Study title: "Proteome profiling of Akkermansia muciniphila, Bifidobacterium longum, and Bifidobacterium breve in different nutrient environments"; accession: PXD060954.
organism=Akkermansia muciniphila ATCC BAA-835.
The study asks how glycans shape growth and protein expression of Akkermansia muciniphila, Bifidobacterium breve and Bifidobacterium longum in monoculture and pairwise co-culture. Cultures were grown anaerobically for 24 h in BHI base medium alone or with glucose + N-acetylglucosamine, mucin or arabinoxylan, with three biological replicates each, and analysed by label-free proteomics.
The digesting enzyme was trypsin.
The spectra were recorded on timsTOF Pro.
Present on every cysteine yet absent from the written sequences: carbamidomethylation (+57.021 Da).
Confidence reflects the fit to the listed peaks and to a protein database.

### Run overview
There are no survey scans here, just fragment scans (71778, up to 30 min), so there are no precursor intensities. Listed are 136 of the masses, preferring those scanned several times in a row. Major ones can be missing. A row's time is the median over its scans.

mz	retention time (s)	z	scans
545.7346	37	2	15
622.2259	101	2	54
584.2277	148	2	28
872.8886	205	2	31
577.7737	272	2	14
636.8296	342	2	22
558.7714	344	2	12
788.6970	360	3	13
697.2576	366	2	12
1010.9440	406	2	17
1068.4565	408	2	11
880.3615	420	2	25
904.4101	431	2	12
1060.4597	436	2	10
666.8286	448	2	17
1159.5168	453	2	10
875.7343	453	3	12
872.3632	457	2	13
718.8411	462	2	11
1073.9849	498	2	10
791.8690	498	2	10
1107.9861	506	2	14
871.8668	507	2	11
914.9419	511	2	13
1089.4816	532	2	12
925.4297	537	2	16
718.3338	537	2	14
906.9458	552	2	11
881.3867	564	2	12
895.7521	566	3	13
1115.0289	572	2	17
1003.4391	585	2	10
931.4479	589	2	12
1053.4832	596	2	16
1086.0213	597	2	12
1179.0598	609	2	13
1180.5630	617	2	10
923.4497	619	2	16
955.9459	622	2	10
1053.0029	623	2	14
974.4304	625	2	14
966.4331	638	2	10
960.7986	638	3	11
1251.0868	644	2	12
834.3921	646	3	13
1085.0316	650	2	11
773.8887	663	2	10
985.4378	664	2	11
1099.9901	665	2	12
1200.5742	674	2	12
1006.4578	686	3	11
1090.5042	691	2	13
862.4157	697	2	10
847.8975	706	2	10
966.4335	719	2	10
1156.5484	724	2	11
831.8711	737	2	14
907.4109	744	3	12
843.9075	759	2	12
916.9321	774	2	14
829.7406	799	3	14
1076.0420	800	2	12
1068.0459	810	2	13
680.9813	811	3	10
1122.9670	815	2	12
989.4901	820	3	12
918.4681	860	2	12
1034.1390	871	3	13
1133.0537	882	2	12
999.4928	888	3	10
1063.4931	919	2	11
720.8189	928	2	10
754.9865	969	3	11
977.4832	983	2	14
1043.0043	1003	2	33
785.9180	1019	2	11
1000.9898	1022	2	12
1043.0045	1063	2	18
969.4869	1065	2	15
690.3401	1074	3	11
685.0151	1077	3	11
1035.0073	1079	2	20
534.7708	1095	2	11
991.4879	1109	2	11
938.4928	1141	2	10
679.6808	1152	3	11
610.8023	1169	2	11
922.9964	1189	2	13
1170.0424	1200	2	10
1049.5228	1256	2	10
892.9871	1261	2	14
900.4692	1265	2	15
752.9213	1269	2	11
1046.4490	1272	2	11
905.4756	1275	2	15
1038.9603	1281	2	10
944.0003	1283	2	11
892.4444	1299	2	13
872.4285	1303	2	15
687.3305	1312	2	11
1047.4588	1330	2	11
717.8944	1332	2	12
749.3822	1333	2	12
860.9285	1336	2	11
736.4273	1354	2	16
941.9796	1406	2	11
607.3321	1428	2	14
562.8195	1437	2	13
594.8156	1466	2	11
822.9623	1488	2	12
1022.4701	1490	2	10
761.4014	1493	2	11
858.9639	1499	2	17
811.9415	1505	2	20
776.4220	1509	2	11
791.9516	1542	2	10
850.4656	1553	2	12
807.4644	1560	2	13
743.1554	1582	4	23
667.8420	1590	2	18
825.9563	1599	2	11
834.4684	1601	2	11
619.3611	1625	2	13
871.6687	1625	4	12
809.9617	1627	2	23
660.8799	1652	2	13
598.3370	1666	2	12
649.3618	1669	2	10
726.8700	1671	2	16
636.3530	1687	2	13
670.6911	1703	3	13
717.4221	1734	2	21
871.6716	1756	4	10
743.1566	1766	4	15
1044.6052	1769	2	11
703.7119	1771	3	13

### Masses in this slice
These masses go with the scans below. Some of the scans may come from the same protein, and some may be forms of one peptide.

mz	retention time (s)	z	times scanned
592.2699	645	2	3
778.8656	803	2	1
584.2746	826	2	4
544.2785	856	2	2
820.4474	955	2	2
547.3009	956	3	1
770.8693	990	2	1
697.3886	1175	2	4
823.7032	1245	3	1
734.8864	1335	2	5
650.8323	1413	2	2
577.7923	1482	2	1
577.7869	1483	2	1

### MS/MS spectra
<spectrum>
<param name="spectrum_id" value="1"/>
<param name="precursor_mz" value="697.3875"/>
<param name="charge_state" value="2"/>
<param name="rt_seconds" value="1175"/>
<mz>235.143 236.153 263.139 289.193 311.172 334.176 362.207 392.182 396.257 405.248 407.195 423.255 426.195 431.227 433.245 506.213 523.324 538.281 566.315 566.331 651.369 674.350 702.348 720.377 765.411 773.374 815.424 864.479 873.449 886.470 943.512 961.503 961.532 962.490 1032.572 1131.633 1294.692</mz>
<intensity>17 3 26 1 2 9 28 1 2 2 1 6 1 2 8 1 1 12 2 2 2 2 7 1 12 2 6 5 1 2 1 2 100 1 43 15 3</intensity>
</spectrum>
Possible identities:
  VYVAPVNIDYIK (prob. 99%)
Marked peaks:
235.143 a2+
263.139 b2+
311.172 internal PVN
334.176 internal YVA
362.207 b3+
392.182 internal IDY
405.248 y3-H2O+
423.255 y3+
431.227 internal YVAP
433.245 b4+
538.281 y4+
566.331 y10++
651.369 y5+
765.411 y6+
864.479 y7+
943.512 y8-H2O+
961.532 y8+
1032.572 y9+
1131.633 y10+
1294.692 y11+

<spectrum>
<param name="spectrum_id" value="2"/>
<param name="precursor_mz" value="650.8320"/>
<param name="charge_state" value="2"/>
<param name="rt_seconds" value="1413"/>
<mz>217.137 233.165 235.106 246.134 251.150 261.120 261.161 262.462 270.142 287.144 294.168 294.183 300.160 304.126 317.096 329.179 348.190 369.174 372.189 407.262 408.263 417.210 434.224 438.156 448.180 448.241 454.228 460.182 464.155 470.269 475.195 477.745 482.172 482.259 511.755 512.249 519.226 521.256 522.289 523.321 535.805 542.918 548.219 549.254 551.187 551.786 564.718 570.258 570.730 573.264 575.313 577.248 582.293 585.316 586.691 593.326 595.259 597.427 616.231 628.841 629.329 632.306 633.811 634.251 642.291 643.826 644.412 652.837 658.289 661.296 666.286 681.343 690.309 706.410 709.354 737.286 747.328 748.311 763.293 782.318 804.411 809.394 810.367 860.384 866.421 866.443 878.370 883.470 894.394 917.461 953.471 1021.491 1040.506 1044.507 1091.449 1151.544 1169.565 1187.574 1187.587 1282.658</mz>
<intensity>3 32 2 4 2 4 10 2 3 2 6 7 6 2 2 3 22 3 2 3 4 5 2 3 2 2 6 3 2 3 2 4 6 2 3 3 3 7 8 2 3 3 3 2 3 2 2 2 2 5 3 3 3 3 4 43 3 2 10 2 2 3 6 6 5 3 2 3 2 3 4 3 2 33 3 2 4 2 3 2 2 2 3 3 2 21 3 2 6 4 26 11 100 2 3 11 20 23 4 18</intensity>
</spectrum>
Possible identities:
  LFSSCIADIFK (prob. 99%)
Marked peaks:
233.165 a2+
235.106 internal FS
261.161 b2+
294.183 y2+
348.190 b3+
407.262 y3+
417.210 b4-H2O+
460.182 internal CIAD
482.172 internal FSSC
511.755 y9-H2O++
512.249 y9-NH3++
522.289 y4+
575.313 y5-H2O+
577.248 b5-H2O+
593.326 y5+
595.259 b5+
706.410 y6+
866.443 y7+
894.394 b8+
953.471 y8+
1040.506 y9+
1169.565 y10-H2O+
1187.574 y10+

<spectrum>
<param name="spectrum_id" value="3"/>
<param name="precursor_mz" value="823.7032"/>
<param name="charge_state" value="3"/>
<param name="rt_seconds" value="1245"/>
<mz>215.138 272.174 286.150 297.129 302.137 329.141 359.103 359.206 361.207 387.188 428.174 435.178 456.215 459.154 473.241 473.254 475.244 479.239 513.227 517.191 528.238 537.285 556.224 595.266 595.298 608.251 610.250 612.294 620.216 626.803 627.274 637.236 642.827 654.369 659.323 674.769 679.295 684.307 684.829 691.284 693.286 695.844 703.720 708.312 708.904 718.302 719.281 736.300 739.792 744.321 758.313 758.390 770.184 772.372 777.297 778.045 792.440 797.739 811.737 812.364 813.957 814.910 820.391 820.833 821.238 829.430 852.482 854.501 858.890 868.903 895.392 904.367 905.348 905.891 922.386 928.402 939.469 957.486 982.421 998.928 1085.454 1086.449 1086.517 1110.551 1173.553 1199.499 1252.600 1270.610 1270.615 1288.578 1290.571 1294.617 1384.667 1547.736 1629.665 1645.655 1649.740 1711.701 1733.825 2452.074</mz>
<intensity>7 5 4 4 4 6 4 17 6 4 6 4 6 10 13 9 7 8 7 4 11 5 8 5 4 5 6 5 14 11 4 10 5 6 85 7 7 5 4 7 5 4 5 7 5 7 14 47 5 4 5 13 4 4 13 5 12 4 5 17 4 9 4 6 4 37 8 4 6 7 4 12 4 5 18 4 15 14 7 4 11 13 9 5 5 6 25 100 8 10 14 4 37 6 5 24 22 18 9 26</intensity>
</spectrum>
Possible identities:
  QSCFGGVWYNPSEQAVWNSPR (prob. 99%)
Marked peaks:
272.174 y2+
359.103 b3-NH3+
359.206 y3+
428.174 internal NPSE
456.215 y4-NH3+
473.241 y4+
479.239 y8++
513.227 internal PSEQA
612.294 internal PSEQAV
620.216 b6-NH3+
626.803 y11-H2O++
637.236 b6+
659.323 y5+
684.307 y12-NH3++
708.312 a7+
718.302 b7-H2O+
719.281 b7-NH3+
736.300 b7+
758.390 y6+
829.430 y7+
858.890 y14-NH3++
904.367 b8-H2O+
905.348 b8-NH3+
922.386 b8+
939.469 y8-H2O+
957.486 y8+
1085.454 b9+
1086.449 b9+ isotope
1086.517 y9+
1173.553 y10+
1199.499 b10+
1252.600 y11-H2O+
1270.615 y11+
1384.667 y12+
1547.736 y13+
1711.701 b15+
1733.825 y14+

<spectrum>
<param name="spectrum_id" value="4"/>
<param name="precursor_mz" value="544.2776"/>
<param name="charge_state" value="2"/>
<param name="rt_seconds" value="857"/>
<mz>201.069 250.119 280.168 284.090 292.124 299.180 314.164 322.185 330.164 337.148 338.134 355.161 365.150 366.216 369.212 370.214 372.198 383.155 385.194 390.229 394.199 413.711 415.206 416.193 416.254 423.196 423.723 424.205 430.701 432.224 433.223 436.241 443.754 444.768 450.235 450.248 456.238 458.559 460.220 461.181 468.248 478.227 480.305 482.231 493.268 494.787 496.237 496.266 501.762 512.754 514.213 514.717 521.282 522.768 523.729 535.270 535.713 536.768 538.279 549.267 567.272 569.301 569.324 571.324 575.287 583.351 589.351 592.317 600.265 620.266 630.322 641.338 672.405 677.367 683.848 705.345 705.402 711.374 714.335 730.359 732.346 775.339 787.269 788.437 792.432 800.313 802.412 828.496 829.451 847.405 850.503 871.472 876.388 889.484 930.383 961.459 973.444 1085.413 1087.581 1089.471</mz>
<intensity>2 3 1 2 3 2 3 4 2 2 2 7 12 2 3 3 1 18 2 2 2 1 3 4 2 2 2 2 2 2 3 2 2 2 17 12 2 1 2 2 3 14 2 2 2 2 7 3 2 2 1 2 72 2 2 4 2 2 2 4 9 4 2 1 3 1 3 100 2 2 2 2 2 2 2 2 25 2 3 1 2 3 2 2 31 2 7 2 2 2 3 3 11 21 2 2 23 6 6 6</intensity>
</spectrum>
Possible identities:
  (pyro)-ESPSLAAQFR (prob. 75%)
  none of these (prob. 25%)
Marked peaks:
322.185 y2+
355.161 a4+
369.212 internal PSLA
383.155 b4+
433.223 y3-NH3+
436.241 y8-H2O++
450.248 y3+
478.227 b5-H2O+
496.237 b5+
521.282 y4+
535.270 p-H2O++
549.267 b6-H2O+
567.272 b6+
575.287 y5-NH3+
592.317 y5+
705.402 y6+
792.432 y7+
871.472 y8-H2O+
889.484 y8+

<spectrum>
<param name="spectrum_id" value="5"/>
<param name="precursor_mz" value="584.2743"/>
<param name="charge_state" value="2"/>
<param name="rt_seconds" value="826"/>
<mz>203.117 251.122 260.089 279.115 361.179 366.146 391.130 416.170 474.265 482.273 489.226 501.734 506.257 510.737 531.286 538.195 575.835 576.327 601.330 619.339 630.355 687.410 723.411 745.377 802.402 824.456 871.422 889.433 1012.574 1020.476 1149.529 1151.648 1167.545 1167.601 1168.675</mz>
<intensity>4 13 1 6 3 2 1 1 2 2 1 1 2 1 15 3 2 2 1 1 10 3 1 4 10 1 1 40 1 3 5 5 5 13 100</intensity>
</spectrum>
Possible identities:
  FMSGDVGIEGR (prob. 99%)
Marked peaks:
251.122 a2+
279.115 b2+
361.179 y3+
366.146 b3+
474.265 y4+
501.734 y10-H2O++
510.737 y10++
531.286 y5+
538.195 b5+
630.355 y6+
745.377 y7+
802.402 y8+
871.422 y9-H2O+
889.433 y9+
1020.476 y10+
1167.545 p+
Looks chimeric with: RPLDIQTLGR, charge 2, m/z 584.84; its peaks: b4+ 482.273, y6+ 687.410, b6+ 723.411, b7+ 824.456, y9+ 1012.574

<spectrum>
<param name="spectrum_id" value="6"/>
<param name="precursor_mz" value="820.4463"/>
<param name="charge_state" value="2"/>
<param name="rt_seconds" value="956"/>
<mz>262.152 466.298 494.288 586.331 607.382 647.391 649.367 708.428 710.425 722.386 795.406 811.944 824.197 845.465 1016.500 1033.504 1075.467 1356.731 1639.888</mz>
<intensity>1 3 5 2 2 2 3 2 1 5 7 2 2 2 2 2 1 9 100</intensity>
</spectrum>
Possible identities:
  PVSPLITHPLHADSR (prob. 99%)
Marked peaks:
262.152 y2+
466.298 a5+
494.288 b5+
607.382 b6+
708.428 b7+
722.386 y13++
795.406 y7+
811.944 p-NH3++
1016.500 y9-NH3+
1033.504 y9+
1356.731 y12+
1639.888 p+

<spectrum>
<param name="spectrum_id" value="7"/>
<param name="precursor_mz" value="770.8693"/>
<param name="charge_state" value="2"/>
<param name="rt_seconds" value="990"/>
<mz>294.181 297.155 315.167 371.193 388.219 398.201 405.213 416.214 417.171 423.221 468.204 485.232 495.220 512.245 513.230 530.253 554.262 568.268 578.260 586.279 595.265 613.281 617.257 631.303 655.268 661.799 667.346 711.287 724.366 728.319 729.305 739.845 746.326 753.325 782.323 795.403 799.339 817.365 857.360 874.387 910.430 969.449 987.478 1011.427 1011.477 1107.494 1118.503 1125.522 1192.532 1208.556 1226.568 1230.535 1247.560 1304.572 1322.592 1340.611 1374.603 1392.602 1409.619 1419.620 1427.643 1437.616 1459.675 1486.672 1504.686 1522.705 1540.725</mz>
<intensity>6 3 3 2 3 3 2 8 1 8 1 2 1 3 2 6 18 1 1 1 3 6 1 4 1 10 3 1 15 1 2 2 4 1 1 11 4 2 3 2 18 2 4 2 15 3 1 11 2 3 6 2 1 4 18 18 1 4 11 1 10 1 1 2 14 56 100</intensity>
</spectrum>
Possible identities:
  LSNTNTDAGIMEFK (prob. 99%)
Marked peaks:
294.181 y2+
297.155 b3-H2O+
315.167 b3+
388.219 a4+
398.201 y7++
405.213 y3-H2O+
416.214 b4+
417.171 internal SNTN
423.221 y3+
512.245 b5-H2O+
513.230 b5-NH3+
530.253 b5+
554.262 y4+
631.303 b6+
661.799 y12-H2O++
667.346 y5+
724.366 y6+
728.319 b7-H2O+
729.305 b7-NH3+
746.326 b7+
795.403 y7+
817.365 b8+
857.360 b9-NH3+
874.387 b9+
910.430 y8+
987.478 b10+
1011.477 y9+
1118.503 b11+
1125.522 y10+
1208.556 y11-H2O+
1226.568 y11+
1230.535 b12-NH3+
1247.560 b12+
1322.592 y12-H2O+
1340.611 y12+
1409.619 y13-H2O+
1427.643 y13+
1540.725 p+

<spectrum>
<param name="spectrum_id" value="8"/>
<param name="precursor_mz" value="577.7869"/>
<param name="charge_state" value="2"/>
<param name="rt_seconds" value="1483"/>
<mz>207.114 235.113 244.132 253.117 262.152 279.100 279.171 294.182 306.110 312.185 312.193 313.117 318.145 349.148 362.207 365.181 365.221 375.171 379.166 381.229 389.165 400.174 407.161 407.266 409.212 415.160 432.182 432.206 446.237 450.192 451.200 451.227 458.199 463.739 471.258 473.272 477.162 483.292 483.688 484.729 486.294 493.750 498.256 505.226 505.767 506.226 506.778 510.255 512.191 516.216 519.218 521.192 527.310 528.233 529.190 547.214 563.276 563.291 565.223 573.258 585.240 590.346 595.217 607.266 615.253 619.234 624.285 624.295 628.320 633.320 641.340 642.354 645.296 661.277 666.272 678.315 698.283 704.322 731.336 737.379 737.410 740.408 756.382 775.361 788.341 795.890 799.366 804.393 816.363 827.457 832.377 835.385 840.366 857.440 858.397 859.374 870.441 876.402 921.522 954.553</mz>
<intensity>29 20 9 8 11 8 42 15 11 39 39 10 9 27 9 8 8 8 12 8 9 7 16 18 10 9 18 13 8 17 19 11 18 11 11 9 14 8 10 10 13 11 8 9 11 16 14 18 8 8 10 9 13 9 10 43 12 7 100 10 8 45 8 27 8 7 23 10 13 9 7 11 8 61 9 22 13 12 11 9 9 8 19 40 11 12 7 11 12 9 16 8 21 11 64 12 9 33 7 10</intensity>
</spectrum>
Possible identities:
  AYNTDPITLF (prob. 98%)
Marked peaks:
207.114 a2+
279.171 y2+
349.148 b3+
362.207 y3-H2O+
432.182 b4-H2O+
450.192 b4+
547.214 b5-H2O+
565.223 b5+
590.346 y5+
775.361 b7+
858.397 b8-H2O+
859.374 b8-NH3+
876.402 b8+

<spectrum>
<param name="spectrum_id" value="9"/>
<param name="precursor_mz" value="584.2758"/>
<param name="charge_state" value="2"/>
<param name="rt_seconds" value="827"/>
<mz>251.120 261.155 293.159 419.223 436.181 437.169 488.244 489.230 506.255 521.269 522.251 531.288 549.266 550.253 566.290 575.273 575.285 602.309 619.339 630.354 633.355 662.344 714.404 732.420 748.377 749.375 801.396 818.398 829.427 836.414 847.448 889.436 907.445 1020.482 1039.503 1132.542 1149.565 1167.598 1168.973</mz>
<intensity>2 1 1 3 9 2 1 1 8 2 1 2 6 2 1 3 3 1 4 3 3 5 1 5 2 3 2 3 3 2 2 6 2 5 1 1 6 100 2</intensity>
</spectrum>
Same precursor as scan 5 and at about the same time. Recurring here: that scan's y5+, y6+, y9+ and y10+.
Possible identities:
  FMSGDVGIEGR (prob. 90%)
Marked peaks:
251.120 a2+
531.288 y5+
575.273 p-H2O++
630.354 y6+
889.436 y9+
1020.482 y10+

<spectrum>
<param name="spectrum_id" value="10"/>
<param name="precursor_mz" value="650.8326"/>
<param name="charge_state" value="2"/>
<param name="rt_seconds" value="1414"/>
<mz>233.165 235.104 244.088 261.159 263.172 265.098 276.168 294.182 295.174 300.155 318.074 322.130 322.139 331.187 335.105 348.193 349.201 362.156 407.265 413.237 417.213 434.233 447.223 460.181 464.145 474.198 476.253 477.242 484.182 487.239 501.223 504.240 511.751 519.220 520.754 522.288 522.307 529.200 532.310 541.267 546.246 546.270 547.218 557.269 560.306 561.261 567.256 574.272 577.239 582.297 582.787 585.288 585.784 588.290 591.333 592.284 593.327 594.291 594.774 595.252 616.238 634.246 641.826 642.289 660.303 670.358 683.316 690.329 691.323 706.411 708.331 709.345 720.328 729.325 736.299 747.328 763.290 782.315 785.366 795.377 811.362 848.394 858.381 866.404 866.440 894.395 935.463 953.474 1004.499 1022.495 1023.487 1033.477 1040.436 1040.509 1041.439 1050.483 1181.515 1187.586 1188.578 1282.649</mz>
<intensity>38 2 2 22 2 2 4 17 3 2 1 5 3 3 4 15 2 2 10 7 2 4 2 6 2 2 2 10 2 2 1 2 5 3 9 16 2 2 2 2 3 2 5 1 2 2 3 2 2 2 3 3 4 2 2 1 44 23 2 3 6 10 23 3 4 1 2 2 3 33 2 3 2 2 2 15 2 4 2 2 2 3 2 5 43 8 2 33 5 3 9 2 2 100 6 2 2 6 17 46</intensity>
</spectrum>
Same precursor as scan 2 and at about the same time. The peaks in common include scan 2's y3+, y4+, y5+, y6+, y7+, y8+, y9+ and y10+.
Possible identities:
  LFSSCIADIFK (prob. 99%)
Marked peaks:
233.165 a2+
261.159 b2+
276.168 y2-H2O+
294.182 y2+
300.155 internal IAD
322.139 internal FSS
348.193 b3+
407.265 y3+
413.237 internal IADI
417.213 b4-H2O+
447.223 internal ADIF
477.242 y8++
511.751 y9-H2O++
520.754 y9++
522.288 y4+
567.256 a5+
577.239 b5-H2O+
585.288 y10-H2O++
585.784 y10-NH3++
593.327 y5+
594.291 y10++
595.252 b5+
641.826 p-H2O++
690.329 b6-H2O+
706.411 y6+
708.331 b6+
866.404 a8+
866.440 y7+
894.395 b8+
935.463 y8-H2O+
953.474 y8+
1022.495 y9-H2O+
1023.487 y9-NH3+
1040.509 y9+
1187.586 y10+

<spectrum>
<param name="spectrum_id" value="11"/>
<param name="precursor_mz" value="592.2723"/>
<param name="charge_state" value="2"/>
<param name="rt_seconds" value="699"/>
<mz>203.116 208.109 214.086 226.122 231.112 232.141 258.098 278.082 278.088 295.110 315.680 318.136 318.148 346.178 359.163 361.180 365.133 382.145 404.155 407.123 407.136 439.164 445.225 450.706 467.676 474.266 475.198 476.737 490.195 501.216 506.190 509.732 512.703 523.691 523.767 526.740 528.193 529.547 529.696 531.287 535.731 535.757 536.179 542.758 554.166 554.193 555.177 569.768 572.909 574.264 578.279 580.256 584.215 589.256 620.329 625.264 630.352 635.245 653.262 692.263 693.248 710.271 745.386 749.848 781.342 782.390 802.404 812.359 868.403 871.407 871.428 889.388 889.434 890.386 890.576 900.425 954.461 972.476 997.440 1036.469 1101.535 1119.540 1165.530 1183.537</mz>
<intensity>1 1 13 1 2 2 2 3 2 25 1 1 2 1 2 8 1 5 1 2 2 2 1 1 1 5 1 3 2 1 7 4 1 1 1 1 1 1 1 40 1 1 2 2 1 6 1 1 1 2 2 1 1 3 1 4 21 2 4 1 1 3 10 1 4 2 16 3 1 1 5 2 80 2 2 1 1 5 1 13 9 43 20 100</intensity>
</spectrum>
Against scan 9, this peptide measures about 15.99 Da heavier. Recurring here: scan 9's y5+, y6+ and y9+. Shifted by that mass: scan 9's y10+ to 1036.469.
Possible identities:
  FM(ox)SGDVGIEGR (prob. 99%)
Marked peaks:
231.112 b2-CH4SO+
232.141 y2+
295.110 b2+
315.680 y6++
361.180 y3+
382.145 b3+
407.123 internal M(ox)SGD
439.164 b4+
445.225 y9++
474.266 y4+
490.195 b5-CH4SO+
509.732 y10-H2O++
531.287 y5+
536.179 b5-H2O+
554.193 b5+
589.256 b6-CH4SO+
625.264 a6+
630.352 y6+
635.245 b6-H2O+
653.262 b6+
692.263 b7-H2O+
710.271 b7+
745.386 y7+
802.404 y8+
871.428 y9-H2O+
889.434 y9+
972.476 y10-CH4SO+
1036.469 y10+
1183.537 p+

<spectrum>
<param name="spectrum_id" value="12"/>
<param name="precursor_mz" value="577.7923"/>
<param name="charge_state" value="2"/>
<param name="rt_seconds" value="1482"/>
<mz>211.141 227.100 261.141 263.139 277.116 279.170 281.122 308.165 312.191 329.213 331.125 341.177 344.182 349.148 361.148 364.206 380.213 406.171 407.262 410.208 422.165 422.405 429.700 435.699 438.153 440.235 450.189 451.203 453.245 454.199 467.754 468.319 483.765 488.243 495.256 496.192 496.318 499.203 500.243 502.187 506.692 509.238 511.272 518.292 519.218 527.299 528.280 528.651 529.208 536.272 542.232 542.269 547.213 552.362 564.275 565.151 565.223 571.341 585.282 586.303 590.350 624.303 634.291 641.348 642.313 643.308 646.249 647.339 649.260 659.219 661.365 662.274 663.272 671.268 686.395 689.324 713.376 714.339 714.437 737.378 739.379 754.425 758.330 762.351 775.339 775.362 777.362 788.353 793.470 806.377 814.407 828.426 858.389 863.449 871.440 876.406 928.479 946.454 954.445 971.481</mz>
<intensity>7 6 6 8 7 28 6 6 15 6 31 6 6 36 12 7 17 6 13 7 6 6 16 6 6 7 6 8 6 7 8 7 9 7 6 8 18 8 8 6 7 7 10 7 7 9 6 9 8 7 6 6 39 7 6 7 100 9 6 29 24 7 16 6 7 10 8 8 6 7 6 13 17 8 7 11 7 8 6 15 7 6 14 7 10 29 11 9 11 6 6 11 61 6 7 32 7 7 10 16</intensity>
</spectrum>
The same precursor as scan 8 and at about the same time. The peaks in common include scan 8's b3+, b4+, b5+, b7+, b8+, y2+ and y5+.
Possible identities:
  AYNTDPITLF (prob. 90%)
Marked peaks:
279.170 y2+
312.191 internal PIT
331.125 internal NTD
349.148 b3+
380.213 y3+
450.189 b4+
547.213 b5-H2O+
565.223 b5+
590.350 y5+
662.274 b6+
758.330 b7-NH3+
775.362 b7+
858.389 b8-H2O+
876.406 b8+
971.481 b9-H2O+

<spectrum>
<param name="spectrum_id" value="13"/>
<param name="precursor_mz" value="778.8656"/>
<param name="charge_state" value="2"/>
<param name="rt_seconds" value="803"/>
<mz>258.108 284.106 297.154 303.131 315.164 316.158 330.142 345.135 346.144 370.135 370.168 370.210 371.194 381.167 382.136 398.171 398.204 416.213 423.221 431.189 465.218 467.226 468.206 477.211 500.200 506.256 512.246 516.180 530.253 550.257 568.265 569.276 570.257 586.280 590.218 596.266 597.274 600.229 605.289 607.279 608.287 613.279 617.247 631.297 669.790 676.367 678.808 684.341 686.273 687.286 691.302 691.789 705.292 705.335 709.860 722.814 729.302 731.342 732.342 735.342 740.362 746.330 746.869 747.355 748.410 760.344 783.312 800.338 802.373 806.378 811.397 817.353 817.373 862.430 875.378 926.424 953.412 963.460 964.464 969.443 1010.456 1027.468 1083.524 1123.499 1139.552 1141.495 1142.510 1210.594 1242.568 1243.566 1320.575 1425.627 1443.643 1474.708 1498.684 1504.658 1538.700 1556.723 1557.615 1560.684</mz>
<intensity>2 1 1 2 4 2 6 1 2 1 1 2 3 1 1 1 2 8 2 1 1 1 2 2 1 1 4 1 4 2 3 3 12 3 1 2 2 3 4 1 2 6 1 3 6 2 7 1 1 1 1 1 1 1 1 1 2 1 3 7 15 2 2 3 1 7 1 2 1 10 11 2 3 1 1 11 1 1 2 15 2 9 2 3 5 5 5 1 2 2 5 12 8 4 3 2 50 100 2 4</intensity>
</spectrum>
Relative to scan 7, this peptide measures about 15.99 Da heavier. Shared peaks include that scan's b3+, b4+, b5+, b6+, b7+, b8+ and y3+. Moved by the same mass: that scan's y4+ to 570.257, y6+ to 740.362, y7+ to 811.397, y8+ to 926.424, y9+ to 1027.468.
Possible identities:
  LSNTNTDAGIM(ox)EFK (prob. 99%)
Marked peaks:
297.154 b3-H2O+
303.131 internal SNT
315.164 b3+
330.142 internal NTN
398.204 b4-H2O+
416.213 b4+
423.221 y3+
431.189 internal NTNT
506.256 y4-CH4SO+
512.246 b5-H2O+
530.253 b5+
570.257 y4+
613.279 y11-NH3++
631.297 b6+
676.367 y6-CH4SO+
678.808 y12++
729.302 b7-NH3+
740.362 y6+
746.330 b7+
746.869 p-CH4SO++
800.338 b8-NH3+
811.397 y7+
817.373 b8+
862.430 y8-CH4SO+
926.424 y8+
1010.456 y9-NH3+
1027.468 y9+
1123.499 y10-H2O+
1242.568 y11+
1243.566 y11+ isotope
1425.627 y13-H2O+
1443.643 y13+
1556.723 p+
Looks chimeric with: EQSAGLYAQTMAER, charge 2, m/z 777.86; its peaks: b2+ 258.108, b6+ 586.280, y6+ 735.342, y7+ 806.378, y8+ 969.443, y10+ 1139.552

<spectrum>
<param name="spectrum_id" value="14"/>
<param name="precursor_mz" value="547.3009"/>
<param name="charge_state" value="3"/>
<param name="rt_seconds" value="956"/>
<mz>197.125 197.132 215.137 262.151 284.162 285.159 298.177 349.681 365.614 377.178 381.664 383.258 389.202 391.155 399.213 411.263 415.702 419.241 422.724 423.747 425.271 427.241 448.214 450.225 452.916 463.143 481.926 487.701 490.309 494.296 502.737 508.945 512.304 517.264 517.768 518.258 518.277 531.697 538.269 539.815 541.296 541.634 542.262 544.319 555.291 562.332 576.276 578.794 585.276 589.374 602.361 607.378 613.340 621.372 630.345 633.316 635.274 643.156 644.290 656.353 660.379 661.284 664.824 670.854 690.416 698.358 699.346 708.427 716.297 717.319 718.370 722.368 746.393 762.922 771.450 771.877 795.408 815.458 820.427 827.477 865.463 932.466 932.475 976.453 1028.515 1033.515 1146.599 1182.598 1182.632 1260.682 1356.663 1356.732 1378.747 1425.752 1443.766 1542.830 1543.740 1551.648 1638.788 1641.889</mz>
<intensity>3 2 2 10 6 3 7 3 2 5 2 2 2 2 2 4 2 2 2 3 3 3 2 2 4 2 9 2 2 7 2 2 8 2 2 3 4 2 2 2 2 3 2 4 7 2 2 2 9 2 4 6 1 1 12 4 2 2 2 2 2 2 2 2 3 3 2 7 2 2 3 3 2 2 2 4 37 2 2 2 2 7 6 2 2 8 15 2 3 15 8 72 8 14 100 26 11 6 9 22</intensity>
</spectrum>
Same neutral mass as scan 6, in a different charge state and at about the same time. Shared peaks include scan 6's b5+, b6+, b7+, y2+, y7+, y9+ and y12+.
Possible identities:
  PVSPLITHPLHADSR (prob. 99%)
Marked peaks:
197.132 b2+
215.137 internal IT
262.151 y2+
284.162 b3+
298.177 internal SPL
349.681 y6++
377.178 y3+
389.202 y7-H2O++
419.241 internal PLHA
448.214 y4+
452.916 y12+++
481.926 y13+++
494.296 b5+
517.264 y9++
541.296 p-H2O+++
541.634 p-H2O+++ isotope
562.332 internal PLITH
585.276 y5+
589.374 b6-H2O+
607.378 b6+
630.345 y11++
690.416 b7-H2O+
698.358 y6+
708.427 b7+
762.922 y14-H2O++
795.408 y7+
827.477 b8-H2O+
932.466 y8+
1033.515 y9+
1146.599 y10+
1356.732 y12+
1378.747 b13+
1425.752 y13-H2O+
1443.766 y13+
1542.830 y14+

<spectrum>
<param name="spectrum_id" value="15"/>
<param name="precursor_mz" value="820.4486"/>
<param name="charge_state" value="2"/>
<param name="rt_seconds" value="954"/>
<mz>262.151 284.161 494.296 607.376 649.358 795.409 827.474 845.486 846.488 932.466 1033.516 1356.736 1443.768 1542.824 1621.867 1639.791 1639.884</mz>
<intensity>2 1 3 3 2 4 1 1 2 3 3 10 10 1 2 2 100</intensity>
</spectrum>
Same neutral mass as scan 14, in a different charge state and at about the same time. Recurring here: that scan's b6+, y2+, y7+, y8+, y9+, y12+, y13+ and y14+.
Possible identities:
  PVSPLITHPLHADSR (prob. 99%)
Marked peaks:
262.151 y2+
284.161 b3+
494.296 b5+
607.376 b6+
795.409 y7+
827.474 b8-H2O+
845.486 b8+
932.466 y8+
1033.516 y9+
1356.736 y12+
1443.768 y13+
1542.824 y14+
1639.884 p+

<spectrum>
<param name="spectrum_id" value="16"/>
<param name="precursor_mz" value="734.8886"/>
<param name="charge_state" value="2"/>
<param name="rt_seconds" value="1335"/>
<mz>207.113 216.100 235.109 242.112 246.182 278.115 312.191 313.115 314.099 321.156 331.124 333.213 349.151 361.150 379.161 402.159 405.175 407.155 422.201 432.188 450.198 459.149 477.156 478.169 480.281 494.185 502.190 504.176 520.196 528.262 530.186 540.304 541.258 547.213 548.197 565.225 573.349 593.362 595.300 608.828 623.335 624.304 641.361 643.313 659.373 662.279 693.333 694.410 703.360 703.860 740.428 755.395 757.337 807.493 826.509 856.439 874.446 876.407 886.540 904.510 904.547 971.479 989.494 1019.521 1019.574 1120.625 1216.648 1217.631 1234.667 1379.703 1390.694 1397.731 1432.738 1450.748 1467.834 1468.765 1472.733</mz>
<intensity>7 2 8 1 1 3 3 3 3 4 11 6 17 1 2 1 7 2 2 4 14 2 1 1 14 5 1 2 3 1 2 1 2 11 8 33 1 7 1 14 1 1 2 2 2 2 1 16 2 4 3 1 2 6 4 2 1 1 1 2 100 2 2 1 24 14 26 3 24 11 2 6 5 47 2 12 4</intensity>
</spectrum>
Against scan 12, the neutral mass is about 314.19 Da heavier. The peaks in common include scan 12's b3+, b4+, b5+, b6+ and b8+. Moved by the same mass: scan 12's y2+ to 593.362 (y5+ here), y3+ to 694.410 (y6+ here), y5+ to 904.547 (y8+ here).
Possible identities:
  AYNTDPITLFSVK (prob. 99%)
Marked peaks:
207.113 a2+
235.109 b2+
246.182 y2+
278.115 internal YN
312.191 internal PIT
313.115 internal NTD-H2O
321.156 a3+
331.124 internal NTD
333.213 y3+
349.151 b3+
361.150 internal YNT-H2O
379.161 internal YNT
422.201 a4+
432.188 b4-H2O+
450.198 b4+
480.281 y4+
494.185 internal YNTD
547.213 b5-H2O+
548.197 b5-NH3+
565.225 b5+
593.362 y5+
608.828 y11-H2O++
659.373 internal PITLFS
662.279 b6+
694.410 y6+
807.493 y7+
876.407 b8+
886.540 y8-H2O+
904.547 y8+
971.479 b9-H2O+
989.494 b9+
1019.574 y9+
1120.625 y10+
1216.648 y11-H2O+
1217.631 y11-NH3+
1234.667 y11+
1397.731 y12+
1468.765 p+

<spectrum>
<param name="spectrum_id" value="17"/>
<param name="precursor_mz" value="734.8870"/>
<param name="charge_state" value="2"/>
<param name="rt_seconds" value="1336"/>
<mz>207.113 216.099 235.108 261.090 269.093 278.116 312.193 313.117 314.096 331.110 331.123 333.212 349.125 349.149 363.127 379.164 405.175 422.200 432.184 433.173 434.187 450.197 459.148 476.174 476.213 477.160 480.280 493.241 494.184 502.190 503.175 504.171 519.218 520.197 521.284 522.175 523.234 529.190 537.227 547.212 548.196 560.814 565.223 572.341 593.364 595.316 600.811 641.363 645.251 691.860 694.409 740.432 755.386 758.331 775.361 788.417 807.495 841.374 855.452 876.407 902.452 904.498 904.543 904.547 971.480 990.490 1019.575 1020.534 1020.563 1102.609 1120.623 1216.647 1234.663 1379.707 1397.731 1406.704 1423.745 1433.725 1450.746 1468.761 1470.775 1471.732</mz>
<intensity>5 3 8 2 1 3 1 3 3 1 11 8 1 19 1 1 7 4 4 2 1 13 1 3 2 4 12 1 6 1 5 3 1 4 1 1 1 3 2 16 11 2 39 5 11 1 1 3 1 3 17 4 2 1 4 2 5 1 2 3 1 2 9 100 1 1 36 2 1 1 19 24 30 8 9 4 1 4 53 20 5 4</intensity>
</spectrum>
The same precursor as scan 16 and at about the same time. Shared peaks include that scan's y5+, y6+, y7+, y8+, y9+, y10+, y11+ and y12+.
Possible identities:
  AYNTDPITLFSVK (prob. 99%)
Marked peaks:
207.113 a2+
216.099 internal NT
235.108 b2+
312.193 internal PIT
331.123 internal NTD
333.212 y3+
349.149 b3+
422.200 a4+
432.184 b4-H2O+
433.173 b4-NH3+
450.197 b4+
480.280 y4+
494.184 internal YNTD
537.227 a5+
547.212 b5-H2O+
548.196 b5-NH3+
560.814 y10++
565.223 b5+
572.341 internal PITLF
593.364 y5+
645.251 b6-NH3+
694.409 y6+
758.331 b7-NH3+
775.361 b7+
807.495 y7+
876.407 b8+
904.547 y8+
971.480 b9-H2O+
1019.575 y9+
1102.609 y10-H2O+
1120.623 y10+
1216.647 y11-H2O+
1234.663 y11+
1379.707 y12-H2O+
1397.731 y12+
1468.761 p+

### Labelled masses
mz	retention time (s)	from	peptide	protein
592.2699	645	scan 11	FM(ox)SGDVGIEGR	DUF3313 domain-containing protein (B2UR46)
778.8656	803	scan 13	LSNTNTDAGIM(ox)EFK	DUF3313 domain-containing protein (B2UR46)
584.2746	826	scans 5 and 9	FMSGDVGIEGR	DUF3313 domain-containing protein (B2UR46)
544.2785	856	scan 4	(pyro)-ESPSLAAQFR (uncertain)	DUF3313 domain-containing protein (B2UR46), if the peptide is right
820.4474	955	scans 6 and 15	PVSPLITHPLHADSR	DUF3313 domain-containing protein (B2UR46)
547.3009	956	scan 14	PVSPLITHPLHADSR	DUF3313 domain-containing protein (B2UR46)
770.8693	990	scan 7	LSNTNTDAGIMEFK	DUF3313 domain-containing protein (B2UR46)
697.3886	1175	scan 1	VYVAPVNIDYIK	DUF3313 domain-containing protein (B2UR46)
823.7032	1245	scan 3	QSCFGGVWYNPSEQAVWNSPR	DUF3313 domain-containing protein (B2UR46)
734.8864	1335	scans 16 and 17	AYNTDPITLFSVK	DUF3313 domain-containing protein (B2UR46)
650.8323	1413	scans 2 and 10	LFSSCIADIFK	DUF3313 domain-containing protein (B2UR46)
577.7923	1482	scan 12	AYNTDPITLF	DUF3313 domain-containing protein (B2UR46)
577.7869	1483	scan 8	AYNTDPITLF	DUF3313 domain-containing protein (B2UR46)

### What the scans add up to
- Scans 1, 2, 3, 5, 6, 7, 8, 9, 10, 11, 12, 13, 14, 15, 16 and 17: 8 peptides of DUF3313 domain-containing protein (Amuc_1105, B2UR46). These scans cover residues 2-37, 40-51, 140-177 and 191-201 of its 219 residues. Scan 4 may belong here too.